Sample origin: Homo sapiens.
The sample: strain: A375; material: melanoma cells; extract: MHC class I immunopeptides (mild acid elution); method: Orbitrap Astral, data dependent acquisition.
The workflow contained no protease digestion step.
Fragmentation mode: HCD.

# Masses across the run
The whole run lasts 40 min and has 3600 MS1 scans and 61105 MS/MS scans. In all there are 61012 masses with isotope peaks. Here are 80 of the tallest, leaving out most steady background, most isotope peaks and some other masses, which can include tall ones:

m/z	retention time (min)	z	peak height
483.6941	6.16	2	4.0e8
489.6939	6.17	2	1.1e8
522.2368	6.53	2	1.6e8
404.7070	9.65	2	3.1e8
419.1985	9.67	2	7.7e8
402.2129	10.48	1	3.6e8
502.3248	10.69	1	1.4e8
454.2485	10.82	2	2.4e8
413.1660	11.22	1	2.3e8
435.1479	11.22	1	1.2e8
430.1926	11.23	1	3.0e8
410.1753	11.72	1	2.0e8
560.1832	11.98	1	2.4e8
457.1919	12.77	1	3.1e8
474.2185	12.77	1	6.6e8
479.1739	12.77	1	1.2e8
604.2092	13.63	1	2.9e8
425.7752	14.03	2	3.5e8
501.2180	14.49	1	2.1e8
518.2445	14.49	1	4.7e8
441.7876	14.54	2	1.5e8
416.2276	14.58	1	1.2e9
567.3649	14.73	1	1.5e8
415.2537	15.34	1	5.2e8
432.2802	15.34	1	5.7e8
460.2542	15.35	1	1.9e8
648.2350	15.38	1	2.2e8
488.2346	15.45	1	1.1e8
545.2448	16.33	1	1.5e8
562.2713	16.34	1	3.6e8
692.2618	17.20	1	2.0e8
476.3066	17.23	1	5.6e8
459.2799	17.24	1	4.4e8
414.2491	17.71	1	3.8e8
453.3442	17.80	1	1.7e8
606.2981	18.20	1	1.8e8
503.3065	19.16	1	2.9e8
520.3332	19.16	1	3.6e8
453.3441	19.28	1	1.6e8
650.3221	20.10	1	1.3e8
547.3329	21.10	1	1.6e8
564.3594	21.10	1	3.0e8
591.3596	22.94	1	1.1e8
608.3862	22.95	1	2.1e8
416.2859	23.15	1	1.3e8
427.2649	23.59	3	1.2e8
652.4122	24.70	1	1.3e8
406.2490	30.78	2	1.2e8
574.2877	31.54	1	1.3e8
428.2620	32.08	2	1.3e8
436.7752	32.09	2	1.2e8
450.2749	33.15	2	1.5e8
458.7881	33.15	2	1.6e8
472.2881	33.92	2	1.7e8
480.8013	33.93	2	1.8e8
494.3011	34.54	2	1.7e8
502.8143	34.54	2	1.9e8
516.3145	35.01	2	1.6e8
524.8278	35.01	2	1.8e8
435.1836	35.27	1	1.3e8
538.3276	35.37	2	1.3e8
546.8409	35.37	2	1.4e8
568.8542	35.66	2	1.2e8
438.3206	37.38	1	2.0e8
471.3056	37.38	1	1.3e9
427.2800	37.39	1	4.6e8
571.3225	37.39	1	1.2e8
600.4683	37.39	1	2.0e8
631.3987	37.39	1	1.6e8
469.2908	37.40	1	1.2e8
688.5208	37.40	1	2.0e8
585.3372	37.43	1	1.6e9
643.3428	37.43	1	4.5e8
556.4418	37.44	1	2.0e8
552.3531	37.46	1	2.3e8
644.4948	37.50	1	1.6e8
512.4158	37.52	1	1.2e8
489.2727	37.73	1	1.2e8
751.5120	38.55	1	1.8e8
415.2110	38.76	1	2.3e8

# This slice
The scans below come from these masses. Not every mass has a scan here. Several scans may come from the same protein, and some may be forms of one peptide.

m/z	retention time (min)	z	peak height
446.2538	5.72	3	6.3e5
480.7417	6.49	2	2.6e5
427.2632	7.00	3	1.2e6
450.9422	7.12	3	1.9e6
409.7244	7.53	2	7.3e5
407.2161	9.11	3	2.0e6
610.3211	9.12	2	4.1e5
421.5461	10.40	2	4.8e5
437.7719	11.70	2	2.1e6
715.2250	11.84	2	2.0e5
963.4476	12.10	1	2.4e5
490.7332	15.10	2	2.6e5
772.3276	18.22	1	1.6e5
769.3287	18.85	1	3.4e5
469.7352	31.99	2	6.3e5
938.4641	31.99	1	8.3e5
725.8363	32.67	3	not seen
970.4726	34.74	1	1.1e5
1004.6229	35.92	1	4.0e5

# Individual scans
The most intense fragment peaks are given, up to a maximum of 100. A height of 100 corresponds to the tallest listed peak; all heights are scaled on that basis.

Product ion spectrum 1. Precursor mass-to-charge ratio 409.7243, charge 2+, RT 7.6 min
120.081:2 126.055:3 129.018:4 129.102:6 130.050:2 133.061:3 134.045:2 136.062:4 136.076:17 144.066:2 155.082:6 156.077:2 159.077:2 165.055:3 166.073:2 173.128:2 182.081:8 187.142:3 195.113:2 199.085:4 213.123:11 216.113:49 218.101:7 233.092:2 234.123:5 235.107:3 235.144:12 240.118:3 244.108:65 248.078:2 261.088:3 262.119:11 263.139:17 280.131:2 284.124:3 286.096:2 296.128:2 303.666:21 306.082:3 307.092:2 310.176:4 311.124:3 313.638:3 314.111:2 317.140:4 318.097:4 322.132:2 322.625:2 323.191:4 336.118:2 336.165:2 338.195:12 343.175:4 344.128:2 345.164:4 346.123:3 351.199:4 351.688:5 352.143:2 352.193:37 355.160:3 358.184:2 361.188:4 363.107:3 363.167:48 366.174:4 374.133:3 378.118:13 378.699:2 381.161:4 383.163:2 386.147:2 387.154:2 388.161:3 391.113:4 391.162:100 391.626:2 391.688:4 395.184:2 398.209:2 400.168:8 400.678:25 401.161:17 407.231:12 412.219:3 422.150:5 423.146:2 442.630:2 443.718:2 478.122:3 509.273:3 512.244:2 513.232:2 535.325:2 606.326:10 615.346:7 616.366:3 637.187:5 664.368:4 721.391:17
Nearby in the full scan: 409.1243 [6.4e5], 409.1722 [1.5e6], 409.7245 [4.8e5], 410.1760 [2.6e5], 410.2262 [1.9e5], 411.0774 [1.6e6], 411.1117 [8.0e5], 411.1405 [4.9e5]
Annotation: 213.123 -> y(2) +PP; 310.176 -> y(3) +P; 407.231 -> y(4) +P; 535.325 -> y(5) +K; 664.368 -> y(6) +E; 721.391 -> y(7) +G; 155.082 -> b(2) +PG; 284.124 -> b(3) +E; 412.219 -> b(4) +K; 509.273 -> b(5) +P; 606.326 -> b(6) +P; 303.666 -> b(6)++; 352.193 -> b(7)++ +P; 195.113 -> y(2)-H2O
Proposed peptide: PGEKPPPP
Probability: 98%
Competing matches: none found
Protein: Protein phosphatase 1 regulatory subunit 15A (PPP1R15A, O75807)

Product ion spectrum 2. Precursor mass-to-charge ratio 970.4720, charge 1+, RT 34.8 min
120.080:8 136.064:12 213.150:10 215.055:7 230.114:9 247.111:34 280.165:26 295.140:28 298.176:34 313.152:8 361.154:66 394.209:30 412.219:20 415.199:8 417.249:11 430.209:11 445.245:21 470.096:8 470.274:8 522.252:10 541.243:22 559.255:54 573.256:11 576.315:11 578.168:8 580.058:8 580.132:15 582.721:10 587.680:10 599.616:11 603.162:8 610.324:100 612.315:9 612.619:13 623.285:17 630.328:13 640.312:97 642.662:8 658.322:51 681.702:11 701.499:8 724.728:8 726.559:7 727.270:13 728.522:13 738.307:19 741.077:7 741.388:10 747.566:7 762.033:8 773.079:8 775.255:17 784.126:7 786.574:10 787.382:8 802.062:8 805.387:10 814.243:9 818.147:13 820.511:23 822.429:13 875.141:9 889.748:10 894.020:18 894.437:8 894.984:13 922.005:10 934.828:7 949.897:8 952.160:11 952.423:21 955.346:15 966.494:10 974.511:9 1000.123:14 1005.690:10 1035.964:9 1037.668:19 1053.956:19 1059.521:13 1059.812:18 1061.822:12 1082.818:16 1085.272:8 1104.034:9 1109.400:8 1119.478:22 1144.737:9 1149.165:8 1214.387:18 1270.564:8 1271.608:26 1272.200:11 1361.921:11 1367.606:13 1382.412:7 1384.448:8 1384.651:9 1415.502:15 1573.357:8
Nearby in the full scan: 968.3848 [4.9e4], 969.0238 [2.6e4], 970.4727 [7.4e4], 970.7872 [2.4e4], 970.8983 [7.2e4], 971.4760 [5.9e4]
Annotation: 313.152 -> y(2) +FF; 412.219 -> y(3) +V; 610.324 -> y(5) +PT; 247.111 -> b(2) +M[+15.9949]V; 361.154 -> b(3) +N; 559.255 -> b(5) +PT; 658.322 -> b(6) +V; 805.387 -> b(7) +F; 295.140 -> y(2)-H2O; 394.209 -> y(3)-H2O; 541.243 -> b(5)-H2O; 640.312 -> b(6)-H2O; 741.388 -> b(7)-CH4SO; 787.382 -> b(7)-H2O; 630.328 -> a(6); 280.165 -> int PTV-H2O; 298.176 -> int PTV; 445.245 -> int PTVF; 120.080 -> imm(F)
Proposed peptide: M[+15.9949]VNPTVFF
Probability: 99%
Competing matches: none found
Protein: Peptidyl-prolyl cis-trans isomerase A (PPIA, P62937)

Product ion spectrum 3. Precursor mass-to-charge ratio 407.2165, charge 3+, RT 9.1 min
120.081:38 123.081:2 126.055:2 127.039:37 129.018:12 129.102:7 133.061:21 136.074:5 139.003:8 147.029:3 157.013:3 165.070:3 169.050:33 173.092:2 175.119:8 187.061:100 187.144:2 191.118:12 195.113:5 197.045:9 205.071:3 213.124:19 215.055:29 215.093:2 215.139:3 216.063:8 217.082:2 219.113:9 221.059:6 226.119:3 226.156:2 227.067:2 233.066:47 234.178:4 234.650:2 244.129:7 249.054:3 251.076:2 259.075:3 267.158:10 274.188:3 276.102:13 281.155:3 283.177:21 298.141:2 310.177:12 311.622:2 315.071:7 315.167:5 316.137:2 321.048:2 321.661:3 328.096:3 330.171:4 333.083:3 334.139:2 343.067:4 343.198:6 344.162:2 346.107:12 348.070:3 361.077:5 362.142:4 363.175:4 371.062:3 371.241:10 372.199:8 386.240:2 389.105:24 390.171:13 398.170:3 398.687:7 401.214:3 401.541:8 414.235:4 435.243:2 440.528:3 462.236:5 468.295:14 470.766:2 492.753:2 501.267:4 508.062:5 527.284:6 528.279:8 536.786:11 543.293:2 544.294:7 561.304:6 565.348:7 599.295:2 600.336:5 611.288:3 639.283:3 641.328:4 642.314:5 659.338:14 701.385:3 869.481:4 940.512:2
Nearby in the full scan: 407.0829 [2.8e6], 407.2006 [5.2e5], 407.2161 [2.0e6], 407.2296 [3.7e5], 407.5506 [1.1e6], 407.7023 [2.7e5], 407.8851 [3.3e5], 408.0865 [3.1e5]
Annotation: 133.061 -> y(1) +N; 659.338 -> y(6); 330.171 -> y(6)++; 501.267 -> y(9)++ +DKV; 536.786 -> y(10)++ +A; 219.113 -> b(2) +FA; 334.139 -> b(3) +D; 462.236 -> b(4) +K; 561.304 -> b(5) +V; 281.155 -> b(5)++; 544.294 -> b(10)++; 642.314 -> y(6)-NH3; 321.661 -> y(6)-NH3++; 492.753 -> y(9)-NH3++; 543.293 -> b(5)-H2O; 641.328 -> b(6)-NH3; 470.766 -> b(9)-H2O++; 191.118 -> a(2); 401.214 -> parent-H2O+++; 401.541 -> parent-NH3+++; 315.167 -> int ADK; 343.198 -> int DKV; 414.235 -> int ADKV; 527.284 -> int PKTAE; 120.081 -> imm(F)
Proposed peptide: FADKVPKTAEN
Probability: 99%
Competing matches: none found
Protein: Peptidyl-prolyl cis-trans isomerase A (PPIA, P62937)

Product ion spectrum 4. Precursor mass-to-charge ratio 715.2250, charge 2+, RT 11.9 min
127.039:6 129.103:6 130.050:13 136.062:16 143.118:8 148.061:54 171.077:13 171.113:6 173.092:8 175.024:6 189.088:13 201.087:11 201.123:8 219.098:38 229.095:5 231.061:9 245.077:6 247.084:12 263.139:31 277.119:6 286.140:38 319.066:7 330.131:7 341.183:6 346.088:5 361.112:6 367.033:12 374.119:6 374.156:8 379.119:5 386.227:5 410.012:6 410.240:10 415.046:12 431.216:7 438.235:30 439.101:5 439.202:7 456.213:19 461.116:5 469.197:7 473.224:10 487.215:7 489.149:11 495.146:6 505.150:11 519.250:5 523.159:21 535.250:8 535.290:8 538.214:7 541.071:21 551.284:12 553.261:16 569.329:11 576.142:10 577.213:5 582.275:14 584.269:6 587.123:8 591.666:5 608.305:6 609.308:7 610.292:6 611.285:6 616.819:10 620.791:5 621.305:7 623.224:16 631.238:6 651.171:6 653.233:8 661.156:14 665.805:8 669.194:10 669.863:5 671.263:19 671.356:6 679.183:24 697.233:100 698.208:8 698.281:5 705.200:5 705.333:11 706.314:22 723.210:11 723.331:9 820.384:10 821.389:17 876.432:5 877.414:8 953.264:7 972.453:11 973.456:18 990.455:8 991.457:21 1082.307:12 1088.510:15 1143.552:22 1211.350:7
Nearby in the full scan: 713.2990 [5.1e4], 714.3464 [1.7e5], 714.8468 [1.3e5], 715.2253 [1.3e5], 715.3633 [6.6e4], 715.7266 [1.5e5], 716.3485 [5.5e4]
Annotation: 148.061 -> y(1) +E; 219.098 -> y(2) +A; 231.061 -> b(2) +DD; 346.088 -> b(3) +D; 461.116 -> b(4) +D; 576.142 -> b(5) +D; 723.210 -> b(6) +F; 953.264 -> b(8) +DD; 1082.307 -> b(9) +E; 1211.350 -> b(10) +E; 130.050 -> y(1)-H2O; 201.087 -> y(2)-H2O; 330.131 -> y(3)-H2O; 705.200 -> b(6)-H2O
Proposed peptide: DDDDDFDDEEAE
Probability: 99%
Competing matches: none found
Protein: Nucleophosmin (NPM1, P06748)

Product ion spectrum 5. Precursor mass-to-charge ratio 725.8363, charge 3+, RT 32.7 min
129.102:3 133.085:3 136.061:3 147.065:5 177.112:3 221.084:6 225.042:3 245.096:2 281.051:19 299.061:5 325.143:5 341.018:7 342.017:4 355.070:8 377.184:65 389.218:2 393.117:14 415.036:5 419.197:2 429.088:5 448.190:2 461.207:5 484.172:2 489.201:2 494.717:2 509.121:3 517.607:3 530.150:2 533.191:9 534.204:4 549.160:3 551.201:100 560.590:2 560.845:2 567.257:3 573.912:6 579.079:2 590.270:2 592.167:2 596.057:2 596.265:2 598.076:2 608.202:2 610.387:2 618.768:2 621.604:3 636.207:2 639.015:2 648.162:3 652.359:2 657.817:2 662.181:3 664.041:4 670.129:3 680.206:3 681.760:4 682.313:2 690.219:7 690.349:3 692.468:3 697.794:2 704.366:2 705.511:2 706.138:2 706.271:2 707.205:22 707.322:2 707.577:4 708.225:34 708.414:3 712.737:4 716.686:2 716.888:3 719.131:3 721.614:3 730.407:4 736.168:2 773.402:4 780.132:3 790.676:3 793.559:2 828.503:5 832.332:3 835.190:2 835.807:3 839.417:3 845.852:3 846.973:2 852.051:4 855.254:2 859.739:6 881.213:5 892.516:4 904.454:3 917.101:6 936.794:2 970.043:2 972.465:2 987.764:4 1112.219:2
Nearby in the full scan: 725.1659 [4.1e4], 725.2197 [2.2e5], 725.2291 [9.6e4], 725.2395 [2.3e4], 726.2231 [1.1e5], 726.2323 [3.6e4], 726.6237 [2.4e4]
Annotation: -
Proposed peptide: not identified

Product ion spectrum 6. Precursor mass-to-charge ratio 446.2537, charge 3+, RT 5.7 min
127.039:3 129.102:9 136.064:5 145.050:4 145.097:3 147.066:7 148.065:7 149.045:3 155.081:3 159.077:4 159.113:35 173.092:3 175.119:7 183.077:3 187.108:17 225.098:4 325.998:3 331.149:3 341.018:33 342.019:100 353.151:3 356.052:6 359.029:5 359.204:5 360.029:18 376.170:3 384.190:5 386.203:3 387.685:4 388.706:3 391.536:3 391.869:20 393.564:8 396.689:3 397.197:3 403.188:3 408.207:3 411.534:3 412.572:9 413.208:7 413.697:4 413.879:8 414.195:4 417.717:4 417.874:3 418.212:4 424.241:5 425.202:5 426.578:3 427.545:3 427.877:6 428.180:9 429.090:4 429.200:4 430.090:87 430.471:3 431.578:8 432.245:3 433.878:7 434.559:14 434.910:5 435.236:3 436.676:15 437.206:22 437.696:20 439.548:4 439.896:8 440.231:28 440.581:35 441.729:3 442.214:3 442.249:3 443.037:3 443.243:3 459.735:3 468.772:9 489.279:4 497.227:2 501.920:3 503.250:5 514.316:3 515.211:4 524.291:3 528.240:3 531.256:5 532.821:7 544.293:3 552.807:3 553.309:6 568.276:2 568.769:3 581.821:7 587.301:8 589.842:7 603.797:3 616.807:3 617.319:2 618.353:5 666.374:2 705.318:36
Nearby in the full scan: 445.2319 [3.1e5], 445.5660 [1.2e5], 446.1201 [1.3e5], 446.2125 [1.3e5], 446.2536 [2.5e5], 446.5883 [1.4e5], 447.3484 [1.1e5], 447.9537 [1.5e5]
Annotation: 175.119 -> y(1) +R; 468.772 -> y(7)++; 532.821 -> y(8)++ +K; 589.842 -> y(9)++ +N; 393.564 -> y(9)+++; 618.353 -> y(10)++ +G; 412.572 -> y(10)+++; 159.077 -> b(2) +TG; 581.821 -> b(10)++; 384.190 -> b(4)-NH3; 440.581 -> parent-NH3+++
Proposed peptide: TGNKIRYNSKR
Probability: 90%
Competing matches: none found
Protein: Putative ribosomal protein eL39-like 5 (RPL39P5, Q59GN2) (or a close relative)

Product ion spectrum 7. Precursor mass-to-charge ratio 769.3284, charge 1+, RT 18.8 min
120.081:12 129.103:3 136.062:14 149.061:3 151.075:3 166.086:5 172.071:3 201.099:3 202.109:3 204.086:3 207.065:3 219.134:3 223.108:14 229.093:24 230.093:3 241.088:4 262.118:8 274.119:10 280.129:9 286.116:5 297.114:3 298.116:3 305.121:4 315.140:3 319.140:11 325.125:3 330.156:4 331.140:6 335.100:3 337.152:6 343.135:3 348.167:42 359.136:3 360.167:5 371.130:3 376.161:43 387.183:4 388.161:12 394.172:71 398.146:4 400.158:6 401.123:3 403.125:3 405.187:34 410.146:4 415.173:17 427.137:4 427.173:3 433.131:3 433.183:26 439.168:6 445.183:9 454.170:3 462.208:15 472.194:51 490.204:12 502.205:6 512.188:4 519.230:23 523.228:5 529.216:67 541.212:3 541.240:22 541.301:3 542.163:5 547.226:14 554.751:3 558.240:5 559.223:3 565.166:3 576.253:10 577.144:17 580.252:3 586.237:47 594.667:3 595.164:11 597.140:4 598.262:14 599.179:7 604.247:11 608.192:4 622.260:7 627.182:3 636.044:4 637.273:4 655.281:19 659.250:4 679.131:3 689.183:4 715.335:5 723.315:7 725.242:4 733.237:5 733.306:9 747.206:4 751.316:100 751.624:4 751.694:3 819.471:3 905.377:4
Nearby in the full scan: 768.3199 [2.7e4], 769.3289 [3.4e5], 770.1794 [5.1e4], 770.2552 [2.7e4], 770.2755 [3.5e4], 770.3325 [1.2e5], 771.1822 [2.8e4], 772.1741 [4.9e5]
Annotation: 166.086 -> y(1) +F; 223.108 -> y(2) +G; 280.129 -> y(3) +G; 337.152 -> y(4) +G; 394.172 -> y(5) +G; 541.240 -> y(6) +F; 598.262 -> y(7) +G; 655.281 -> y(8) +G; 172.071 -> b(3) +GGG; 229.093 -> b(4) +G; 376.161 -> b(5) +F; 433.183 -> b(6) +G; 490.204 -> b(7) +G; 547.226 -> b(8) +G; 604.247 -> b(9) +G; 262.118 -> y(3)-H2O; 319.140 -> y(4)-H2O; 415.173 -> b(6)-H2O; 472.194 -> b(7)-H2O; 529.216 -> b(8)-H2O; 586.237 -> b(9)-H2O; 201.099 -> a(4); 348.167 -> a(5); 405.187 -> a(6); 462.208 -> a(7); 519.230 -> a(8); 576.253 -> a(9); 751.316 -> parent-H2O; 120.081 -> imm(F); 230.093 -> b(4) M+1
Proposed peptide: GGGGFGGGGF
Probability: 98%
Competing matches: none found
Protein: Keratin, type I cytoskeletal 10 (KRT10, P13645) (or a close relative)

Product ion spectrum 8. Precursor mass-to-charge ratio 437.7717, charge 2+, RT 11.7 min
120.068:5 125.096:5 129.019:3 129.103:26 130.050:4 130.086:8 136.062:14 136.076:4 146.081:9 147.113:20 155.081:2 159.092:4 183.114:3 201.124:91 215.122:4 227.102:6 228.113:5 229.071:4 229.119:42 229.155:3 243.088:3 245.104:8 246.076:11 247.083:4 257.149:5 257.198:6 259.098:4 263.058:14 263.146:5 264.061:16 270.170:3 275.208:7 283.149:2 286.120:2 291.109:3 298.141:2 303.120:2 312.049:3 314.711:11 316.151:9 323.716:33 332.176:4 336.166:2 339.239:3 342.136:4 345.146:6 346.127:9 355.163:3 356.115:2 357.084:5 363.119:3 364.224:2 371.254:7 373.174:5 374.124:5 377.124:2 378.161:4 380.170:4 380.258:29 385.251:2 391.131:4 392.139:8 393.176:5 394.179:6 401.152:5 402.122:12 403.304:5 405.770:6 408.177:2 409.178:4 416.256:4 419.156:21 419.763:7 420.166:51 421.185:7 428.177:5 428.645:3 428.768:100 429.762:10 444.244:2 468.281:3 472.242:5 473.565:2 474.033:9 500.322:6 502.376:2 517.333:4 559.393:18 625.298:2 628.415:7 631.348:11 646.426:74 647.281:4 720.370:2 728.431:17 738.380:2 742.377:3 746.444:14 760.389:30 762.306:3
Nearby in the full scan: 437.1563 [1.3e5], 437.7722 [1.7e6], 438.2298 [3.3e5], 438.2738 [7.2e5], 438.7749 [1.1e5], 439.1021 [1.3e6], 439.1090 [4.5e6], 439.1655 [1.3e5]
Annotation: 147.113 -> y(1) +K; 275.208 -> y(2) +K; 403.304 -> y(3) +K; 502.376 -> y(4) +V; 559.393 -> y(5) +G; 646.426 -> y(6) +S; 323.716 -> y(6)++; 380.258 -> y(7)++ +L; 229.119 -> b(2) +DL; 316.151 -> b(3) +S; 373.174 -> b(4) +G; 472.242 -> b(5) +V; 728.431 -> b(7) +KK; 129.103 -> y(1)-H2O; 130.086 -> y(1)-NH3; 257.198 -> y(2)-H2O; 628.415 -> y(6)-H2O; 314.711 -> y(6)-H2O++; 371.254 -> y(7)-H2O++; 298.141 -> b(3)-H2O; 355.163 -> b(4)-H2O; 201.124 -> a(2); 444.244 -> a(5); 428.768 -> parent-H2O++
Proposed peptide: DLSGVKKK
Probability: 99%
Competing matches: none found
Protein: RNA-binding protein with serine-rich domain 1 (RNPS1, Q15287)

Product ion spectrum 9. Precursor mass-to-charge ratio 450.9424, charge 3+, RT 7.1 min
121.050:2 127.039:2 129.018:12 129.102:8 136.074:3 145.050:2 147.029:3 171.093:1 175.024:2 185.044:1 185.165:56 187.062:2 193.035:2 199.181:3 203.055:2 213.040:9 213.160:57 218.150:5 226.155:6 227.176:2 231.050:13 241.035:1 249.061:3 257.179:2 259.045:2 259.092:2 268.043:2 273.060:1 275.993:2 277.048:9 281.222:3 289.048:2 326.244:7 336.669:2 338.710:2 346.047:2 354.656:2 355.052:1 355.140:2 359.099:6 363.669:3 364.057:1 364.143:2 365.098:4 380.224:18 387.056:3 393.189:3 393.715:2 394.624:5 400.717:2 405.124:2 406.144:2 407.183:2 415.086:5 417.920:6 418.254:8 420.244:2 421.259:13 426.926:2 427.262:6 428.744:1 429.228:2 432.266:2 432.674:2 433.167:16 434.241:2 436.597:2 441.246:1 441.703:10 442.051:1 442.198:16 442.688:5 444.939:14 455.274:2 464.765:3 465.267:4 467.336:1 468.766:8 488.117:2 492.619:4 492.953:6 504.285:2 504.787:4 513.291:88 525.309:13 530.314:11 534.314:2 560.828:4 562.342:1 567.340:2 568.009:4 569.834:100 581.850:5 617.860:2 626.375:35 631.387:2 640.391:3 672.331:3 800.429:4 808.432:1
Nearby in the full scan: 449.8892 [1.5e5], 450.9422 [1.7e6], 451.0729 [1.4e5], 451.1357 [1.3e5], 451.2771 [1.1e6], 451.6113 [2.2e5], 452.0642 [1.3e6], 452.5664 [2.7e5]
Annotation: 218.150 -> y(2) +KA; 672.331 -> y(6); 336.669 -> y(6)++; 800.429 -> y(7) +K; 400.717 -> y(7)++; 464.765 -> y(8)++ +K; 513.291 -> y(9)++ +P; 569.834 -> y(10)++ +L; 380.224 -> y(10)+++; 626.375 -> y(11)++ +L; 417.920 -> y(11)+++; 213.160 -> b(2) +VL; 326.244 -> b(3) +L; 567.340 -> b(10)++; 631.387 -> b(11)++ +K; 504.285 -> y(9)-H2O++; 560.828 -> y(10)-H2O++; 617.860 -> y(11)-NH3++; 185.165 -> a(2); 444.939 -> parent-H2O+++; 199.181 -> int LL-CO; 226.155 -> int PK; 227.176 -> int LL; 467.336 -> int LPKK; 418.254 -> y(11)+++ M+1; 465.267 -> y(8)++ M+1
Proposed peptide: VLLPKKTESHKA
Probability: 99%
Competing matches: none found
Protein: Histone H2A type 2-C (H2AC20, Q16777)

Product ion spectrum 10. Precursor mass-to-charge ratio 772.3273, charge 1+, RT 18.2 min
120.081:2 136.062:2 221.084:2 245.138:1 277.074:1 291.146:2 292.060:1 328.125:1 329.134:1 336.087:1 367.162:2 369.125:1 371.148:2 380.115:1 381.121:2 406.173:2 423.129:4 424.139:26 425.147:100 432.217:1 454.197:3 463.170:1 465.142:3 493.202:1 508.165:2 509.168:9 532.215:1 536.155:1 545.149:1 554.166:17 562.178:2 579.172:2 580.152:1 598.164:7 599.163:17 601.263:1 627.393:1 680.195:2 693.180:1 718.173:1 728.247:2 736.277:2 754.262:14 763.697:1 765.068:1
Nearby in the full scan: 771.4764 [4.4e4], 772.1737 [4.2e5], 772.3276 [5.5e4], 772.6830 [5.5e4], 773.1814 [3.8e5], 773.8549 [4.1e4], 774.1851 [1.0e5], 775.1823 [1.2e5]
Annotation: 367.162 -> y(4); 454.197 -> y(5) +S; 601.263 -> y(6) +F; 406.173 -> b(5); 493.202 -> b(6) +S; 532.215 -> b(7)-H2O; 120.081 -> imm(F)
Proposed peptide: GGGFSSGGF
Probability: 90%
Competing matches: none found
Protein: Keratin, type I cytoskeletal 10 (KRT10, P13645) (or a close relative)

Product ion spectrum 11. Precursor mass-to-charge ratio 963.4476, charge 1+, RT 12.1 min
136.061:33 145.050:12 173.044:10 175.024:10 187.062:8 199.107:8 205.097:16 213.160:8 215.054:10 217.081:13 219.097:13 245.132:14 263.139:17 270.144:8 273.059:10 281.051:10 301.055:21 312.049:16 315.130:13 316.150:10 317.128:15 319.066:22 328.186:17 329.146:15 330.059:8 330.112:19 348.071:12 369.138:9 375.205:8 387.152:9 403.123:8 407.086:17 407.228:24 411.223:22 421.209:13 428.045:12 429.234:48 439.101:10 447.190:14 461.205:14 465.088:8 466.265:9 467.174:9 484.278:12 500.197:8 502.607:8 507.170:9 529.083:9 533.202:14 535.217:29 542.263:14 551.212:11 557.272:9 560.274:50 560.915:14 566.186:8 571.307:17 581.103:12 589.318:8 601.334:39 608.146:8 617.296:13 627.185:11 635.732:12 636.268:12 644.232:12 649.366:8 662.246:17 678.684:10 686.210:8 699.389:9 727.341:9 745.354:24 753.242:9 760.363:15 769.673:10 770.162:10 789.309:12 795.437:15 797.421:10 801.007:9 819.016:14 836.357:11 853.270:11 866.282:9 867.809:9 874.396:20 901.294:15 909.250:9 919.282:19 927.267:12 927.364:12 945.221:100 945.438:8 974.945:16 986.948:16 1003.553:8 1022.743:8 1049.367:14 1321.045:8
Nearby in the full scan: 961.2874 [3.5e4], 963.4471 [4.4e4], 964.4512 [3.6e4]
Annotation: 219.097 -> y(2) +EA; 535.217 -> y(5) +MGQ; 636.268 -> y(6) +T; 213.160 -> b(2) +IV; 328.186 -> b(3) +D; 429.234 -> b(4) +T; 560.274 -> b(5) +M; 617.296 -> b(6) +G; 745.354 -> b(7) +Q; 874.396 -> b(8) +E; 329.146 -> y(3)-H2O; 387.152 -> y(4)-NH3; 411.223 -> b(4)-H2O; 542.263 -> b(5)-H2O; 727.341 -> b(7)-H2O; 945.438 -> parent-H2O; 315.130 -> int GQE; 316.150 -> int VDT; 317.128 -> int MGQ; 447.190 -> int VDTM
Proposed peptide: IVDTMGQEA
Probability: 99%
Competing matches: none found
Protein: Retinoid-inducible serine carboxypeptidase (SCPEP1, Q9HB40)

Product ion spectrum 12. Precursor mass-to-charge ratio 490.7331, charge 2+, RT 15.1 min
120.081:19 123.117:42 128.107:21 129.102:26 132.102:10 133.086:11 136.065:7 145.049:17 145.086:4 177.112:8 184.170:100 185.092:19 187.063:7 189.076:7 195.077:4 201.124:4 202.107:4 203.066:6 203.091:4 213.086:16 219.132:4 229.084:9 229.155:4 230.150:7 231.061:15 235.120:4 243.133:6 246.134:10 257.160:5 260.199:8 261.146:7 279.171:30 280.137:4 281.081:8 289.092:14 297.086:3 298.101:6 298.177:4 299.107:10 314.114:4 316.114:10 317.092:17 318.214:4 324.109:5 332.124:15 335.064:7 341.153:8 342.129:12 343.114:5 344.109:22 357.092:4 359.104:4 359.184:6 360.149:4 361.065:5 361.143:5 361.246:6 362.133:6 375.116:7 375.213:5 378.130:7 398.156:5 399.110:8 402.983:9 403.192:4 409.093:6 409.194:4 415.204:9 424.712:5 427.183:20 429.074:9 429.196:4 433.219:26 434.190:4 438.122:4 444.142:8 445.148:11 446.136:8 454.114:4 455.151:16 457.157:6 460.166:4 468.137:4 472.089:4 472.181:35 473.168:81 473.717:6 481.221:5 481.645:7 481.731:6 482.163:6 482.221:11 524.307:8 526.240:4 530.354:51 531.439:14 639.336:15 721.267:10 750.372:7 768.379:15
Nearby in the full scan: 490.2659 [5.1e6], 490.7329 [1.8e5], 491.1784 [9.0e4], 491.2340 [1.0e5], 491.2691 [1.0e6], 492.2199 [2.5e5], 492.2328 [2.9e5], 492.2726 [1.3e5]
Annotation: 132.102 -> y(1) +L; 260.199 -> y(2) +K; 361.246 -> y(3) +T; 524.307 -> y(4) +Y; 639.336 -> y(5) +D; 768.379 -> y(6) +E; 433.219 -> y(7)++ +P; 213.086 -> b(2) +DP; 342.129 -> b(3) +E; 457.157 -> b(4) +D; 721.267 -> b(6) +YT; 750.372 -> y(6)-H2O; 195.077 -> b(2)-H2O; 185.092 -> a(2); 481.731 -> parent-H2O++; 482.221 -> parent-NH3++
Proposed peptide: DPEDYTKL
Probability: 99%
Competing matches: none found
Protein: Elongation factor G, mitochondrial (GFM1, Q96RP9)

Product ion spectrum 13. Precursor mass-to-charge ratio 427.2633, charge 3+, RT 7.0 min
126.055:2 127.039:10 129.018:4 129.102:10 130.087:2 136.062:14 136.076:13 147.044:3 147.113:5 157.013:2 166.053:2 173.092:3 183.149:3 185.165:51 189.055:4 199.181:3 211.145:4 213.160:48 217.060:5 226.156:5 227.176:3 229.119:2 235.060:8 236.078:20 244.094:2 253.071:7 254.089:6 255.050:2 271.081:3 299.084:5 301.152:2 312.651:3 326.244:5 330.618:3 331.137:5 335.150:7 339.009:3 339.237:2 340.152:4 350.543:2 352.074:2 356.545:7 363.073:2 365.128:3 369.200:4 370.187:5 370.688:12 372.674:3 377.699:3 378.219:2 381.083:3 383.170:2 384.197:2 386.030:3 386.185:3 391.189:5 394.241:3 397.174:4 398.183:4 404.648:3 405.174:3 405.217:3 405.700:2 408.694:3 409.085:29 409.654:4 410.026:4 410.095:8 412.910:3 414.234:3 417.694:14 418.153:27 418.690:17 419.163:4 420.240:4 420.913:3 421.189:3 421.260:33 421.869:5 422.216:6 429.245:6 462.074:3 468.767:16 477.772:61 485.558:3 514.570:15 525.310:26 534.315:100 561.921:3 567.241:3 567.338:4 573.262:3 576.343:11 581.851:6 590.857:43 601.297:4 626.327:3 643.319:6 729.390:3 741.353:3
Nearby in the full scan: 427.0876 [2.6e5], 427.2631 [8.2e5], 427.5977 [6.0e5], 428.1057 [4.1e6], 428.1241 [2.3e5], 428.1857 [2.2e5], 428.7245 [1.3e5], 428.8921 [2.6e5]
Relative to scan 9, the neutral mass is about 71.04 Da lighter. The peaks in common include scan 9's b(2), b(3) and b(10)++. Moved by the same mass, divided by the ion's charge: that scan's y(2) to 147.113 (y(1) here), y(6) to 601.297 (y(5) here), y(6)++ to 301.152 (y(5)++ here), y(7) to 729.390 (y(6) here), y(8)++ to 429.245 (y(7)++ here).
Annotation: 147.113 -> y(1) +K; 601.297 -> y(5); 301.152 -> y(5)++; 729.390 -> y(6) +K; 429.245 -> y(7)++ +K; 477.772 -> y(8)++ +P; 534.315 -> y(9)++ +L; 356.545 -> y(9)+++; 590.857 -> y(10)++ +L; 394.241 -> y(10)+++; 213.160 -> b(2) +VL; 326.244 -> b(3) +L; 567.338 -> b(10)++; 129.102 -> y(1)-H2O; 130.087 -> y(1)-NH3; 420.240 -> y(7)-H2O++; 468.767 -> y(8)-H2O++; 525.310 -> y(9)-H2O++; 581.851 -> y(10)-H2O++; 185.165 -> a(2); 421.260 -> parent-H2O+++; 183.149 -> int LP-CO; 199.181 -> int LL-CO; 211.145 -> int LP; 226.156 -> int PK; 227.176 -> int LL; 339.237 -> int LPK
Proposed peptide: VLLPKKTESHK
Probability: 99%
Competing matches: none found
Protein: Histone H2A type 2-C (H2AC20, Q16777) (or a close relative)

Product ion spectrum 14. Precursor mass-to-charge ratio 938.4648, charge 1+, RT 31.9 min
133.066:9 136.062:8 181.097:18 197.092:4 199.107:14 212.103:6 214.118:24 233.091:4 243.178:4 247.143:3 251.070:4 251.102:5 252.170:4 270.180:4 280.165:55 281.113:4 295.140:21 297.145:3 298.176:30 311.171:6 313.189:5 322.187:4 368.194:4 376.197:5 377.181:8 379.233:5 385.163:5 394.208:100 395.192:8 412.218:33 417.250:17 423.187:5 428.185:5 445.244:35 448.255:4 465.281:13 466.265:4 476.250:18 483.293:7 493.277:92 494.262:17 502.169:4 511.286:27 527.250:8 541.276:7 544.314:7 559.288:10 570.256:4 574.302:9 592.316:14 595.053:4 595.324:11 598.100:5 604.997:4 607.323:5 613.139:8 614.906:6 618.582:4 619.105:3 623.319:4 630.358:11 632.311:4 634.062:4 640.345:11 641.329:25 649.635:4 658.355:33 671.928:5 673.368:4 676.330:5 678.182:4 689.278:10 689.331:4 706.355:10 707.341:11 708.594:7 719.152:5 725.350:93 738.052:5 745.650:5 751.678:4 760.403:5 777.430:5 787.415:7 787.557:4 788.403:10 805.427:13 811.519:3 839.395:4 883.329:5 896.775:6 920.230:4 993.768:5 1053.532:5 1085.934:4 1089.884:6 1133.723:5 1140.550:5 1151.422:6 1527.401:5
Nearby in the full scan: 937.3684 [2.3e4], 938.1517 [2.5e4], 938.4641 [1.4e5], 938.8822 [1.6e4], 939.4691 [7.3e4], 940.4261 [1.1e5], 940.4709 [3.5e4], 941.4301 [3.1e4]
Annotation: 281.113 -> y(2) +FD; 428.185 -> y(3) +F; 527.250 -> y(4) +V; 725.350 -> y(6) +PT; 839.395 -> y(7) +N; 214.118 -> b(2) +VN; 311.171 -> b(3) +P; 412.218 -> b(4) +T; 511.286 -> b(5) +V; 658.355 -> b(6) +F; 805.427 -> b(7) +F; 707.341 -> y(6)-H2O; 394.208 -> b(4)-H2O; 395.192 -> b(4)-NH3; 493.277 -> b(5)-H2O; 494.262 -> b(5)-NH3; 640.345 -> b(6)-H2O; 641.329 -> b(6)-NH3; 787.415 -> b(7)-H2O; 788.403 -> b(7)-NH3; 483.293 -> a(5); 630.358 -> a(6); 777.430 -> a(7); 181.097 -> int PT-H2O; 199.107 -> int PT; 212.103 -> int NP; 247.143 -> int VF; 280.165 -> int PTV-H2O; 295.140 -> int FF; 298.176 -> int PTV; 445.244 -> int PTVF; 592.316 -> int PTVFF
Proposed peptide: VNPTVFFD
Probability: 99%
Competing matches: none found
Protein: Peptidyl-prolyl cis-trans isomerase A (PPIA, P62937)

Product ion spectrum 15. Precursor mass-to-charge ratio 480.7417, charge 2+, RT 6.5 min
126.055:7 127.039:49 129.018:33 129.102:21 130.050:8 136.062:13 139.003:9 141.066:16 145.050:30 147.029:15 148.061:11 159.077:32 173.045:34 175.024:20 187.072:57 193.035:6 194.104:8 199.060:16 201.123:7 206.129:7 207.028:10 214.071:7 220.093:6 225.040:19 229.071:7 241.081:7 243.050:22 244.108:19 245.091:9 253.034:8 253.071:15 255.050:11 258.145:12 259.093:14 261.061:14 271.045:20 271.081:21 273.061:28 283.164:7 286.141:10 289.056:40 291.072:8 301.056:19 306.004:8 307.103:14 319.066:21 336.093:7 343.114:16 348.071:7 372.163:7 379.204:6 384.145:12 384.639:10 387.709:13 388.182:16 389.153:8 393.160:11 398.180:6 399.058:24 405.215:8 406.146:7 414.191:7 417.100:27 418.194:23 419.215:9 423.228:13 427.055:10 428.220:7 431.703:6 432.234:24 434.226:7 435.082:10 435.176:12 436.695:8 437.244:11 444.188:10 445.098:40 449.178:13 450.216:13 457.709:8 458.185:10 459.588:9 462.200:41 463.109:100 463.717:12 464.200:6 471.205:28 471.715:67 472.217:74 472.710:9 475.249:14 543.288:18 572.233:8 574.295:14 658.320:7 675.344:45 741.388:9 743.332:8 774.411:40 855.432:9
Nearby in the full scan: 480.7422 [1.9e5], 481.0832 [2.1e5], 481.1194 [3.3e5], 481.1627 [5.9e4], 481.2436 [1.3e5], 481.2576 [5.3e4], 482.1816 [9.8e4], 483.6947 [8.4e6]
Annotation: 220.093 -> y(2) +NS; 418.194 -> y(4) +PT; 574.295 -> y(5) +R; 675.344 -> y(6) +T; 774.411 -> y(7) +V; 387.709 -> y(7)++; 187.072 -> b(2) +GE; 286.141 -> b(3) +V; 543.288 -> b(5) +TR; 741.388 -> b(7) +PT; 855.432 -> b(8) +N; 428.220 -> b(8)++; 658.320 -> y(6)-NH3; 419.215 -> b(8)-H2O++; 159.077 -> a(2); 258.145 -> a(3)
Proposed peptide: GEVTRPTNS
Probability: 99%
Competing matches: none found
Protein: Small ribosomal subunit protein mS33 (MRPS33, Q9Y291)

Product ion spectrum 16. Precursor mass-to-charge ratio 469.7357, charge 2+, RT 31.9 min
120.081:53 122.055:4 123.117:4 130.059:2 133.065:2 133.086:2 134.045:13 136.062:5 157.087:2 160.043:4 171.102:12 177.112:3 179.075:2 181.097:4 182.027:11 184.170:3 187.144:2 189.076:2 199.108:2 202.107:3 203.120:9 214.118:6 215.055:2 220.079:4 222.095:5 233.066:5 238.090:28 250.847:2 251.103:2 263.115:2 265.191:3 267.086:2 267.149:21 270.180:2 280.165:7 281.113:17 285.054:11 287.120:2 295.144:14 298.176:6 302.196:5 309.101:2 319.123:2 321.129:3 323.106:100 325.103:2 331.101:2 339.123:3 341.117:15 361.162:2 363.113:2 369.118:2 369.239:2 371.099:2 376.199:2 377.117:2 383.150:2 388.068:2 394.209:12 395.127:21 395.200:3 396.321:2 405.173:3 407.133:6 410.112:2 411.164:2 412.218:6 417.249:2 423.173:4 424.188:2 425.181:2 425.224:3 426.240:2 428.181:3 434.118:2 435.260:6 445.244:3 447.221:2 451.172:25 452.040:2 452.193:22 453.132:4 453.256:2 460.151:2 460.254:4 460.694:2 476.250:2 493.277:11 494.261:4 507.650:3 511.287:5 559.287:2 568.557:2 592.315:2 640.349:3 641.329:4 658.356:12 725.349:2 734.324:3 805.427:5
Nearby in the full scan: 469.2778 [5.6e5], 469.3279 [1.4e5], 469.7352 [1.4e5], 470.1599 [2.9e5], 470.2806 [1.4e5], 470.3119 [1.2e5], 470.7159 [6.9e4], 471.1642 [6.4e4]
The same neutral mass as scan 14, in a different charge state and at about the same time. The peaks in common include scan 14's b(2), b(4), b(5), b(6), b(7), y(2), y(3) and y(6).
Annotation: 134.045 -> y(1) +D; 281.113 -> y(2) +F; 428.181 -> y(3) +F; 725.349 -> y(6) +PTV; 214.118 -> b(2) +VN; 412.218 -> b(4) +PT; 511.287 -> b(5) +V; 658.356 -> b(6) +F; 805.427 -> b(7) +F; 394.209 -> b(4)-H2O; 493.277 -> b(5)-H2O; 494.261 -> b(5)-NH3; 640.349 -> b(6)-H2O; 641.329 -> b(6)-NH3; 280.165 -> int PTV-H2O; 298.176 -> int PTV; 445.244 -> int PTVF; 592.315 -> int PTVFF; 120.081 -> imm(F)
Proposed peptide: VNPTVFFD
Probability: 99%
Competing matches: none found
Protein: Peptidyl-prolyl cis-trans isomerase A (PPIA, P62937)

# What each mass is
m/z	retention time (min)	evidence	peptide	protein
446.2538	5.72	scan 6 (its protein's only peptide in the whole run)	TGNKIRYNSKR	RPL39P5 (or a close relative) (rests on one peptide)
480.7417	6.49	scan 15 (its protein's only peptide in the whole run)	GEVTRPTNS	MRPS33 (rests on one peptide)
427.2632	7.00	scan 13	VLLPKKTESHK	H2AC20 (or a close relative)
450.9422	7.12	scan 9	VLLPKKTESHKA	H2AC20
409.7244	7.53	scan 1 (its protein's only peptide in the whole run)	PGEKPPPP	PPP1R15A (rests on one peptide)
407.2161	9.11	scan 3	FADKVPKTAEN	PPIA
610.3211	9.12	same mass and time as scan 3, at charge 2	FADKVPKTAEN	PPIA
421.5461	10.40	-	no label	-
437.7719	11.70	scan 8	DLSGVKKK	RNPS1
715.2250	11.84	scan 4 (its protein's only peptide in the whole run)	DDDDDFDDEEAE	NPM1 (rests on one peptide)
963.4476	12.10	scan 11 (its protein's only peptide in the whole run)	IVDTMGQEA	SCPEP1 (rests on one peptide)
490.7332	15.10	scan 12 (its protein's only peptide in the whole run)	DPEDYTKL	GFM1 (rests on one peptide)
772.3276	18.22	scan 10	GGGFSSGGF	KRT10 (or a close relative)
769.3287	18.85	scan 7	GGGGFGGGGF	KRT10 (or a close relative)
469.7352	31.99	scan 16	VNPTVFFD	PPIA
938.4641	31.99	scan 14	VNPTVFFD	PPIA
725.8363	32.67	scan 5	no label	-
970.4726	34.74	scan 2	M[+15.9949]VNPTVFF	PPIA
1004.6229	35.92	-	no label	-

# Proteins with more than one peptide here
- Scans 2, 3, 14 and 16: 3 peptides of Peptidyl-prolyl cis-trans isomerase A (PPIA, P62937). These scans cover residues 1-9 and 25-35 of its 165 residues.
- Scans 7 and 10: 2 peptides of Keratin, type I cytoskeletal 10 (KRT10, P13645). These scans cover residues 44-52 and 118-127 of its 584 residues. 1 of the peptides could also come from a close relative.
- Scans 9 and 13: 2 peptides of Histone H2A type 2-C (H2AC20, Q16777). These scans cover residues 115-126 of its 129 residues. 1 of the peptides could also come from a close relative.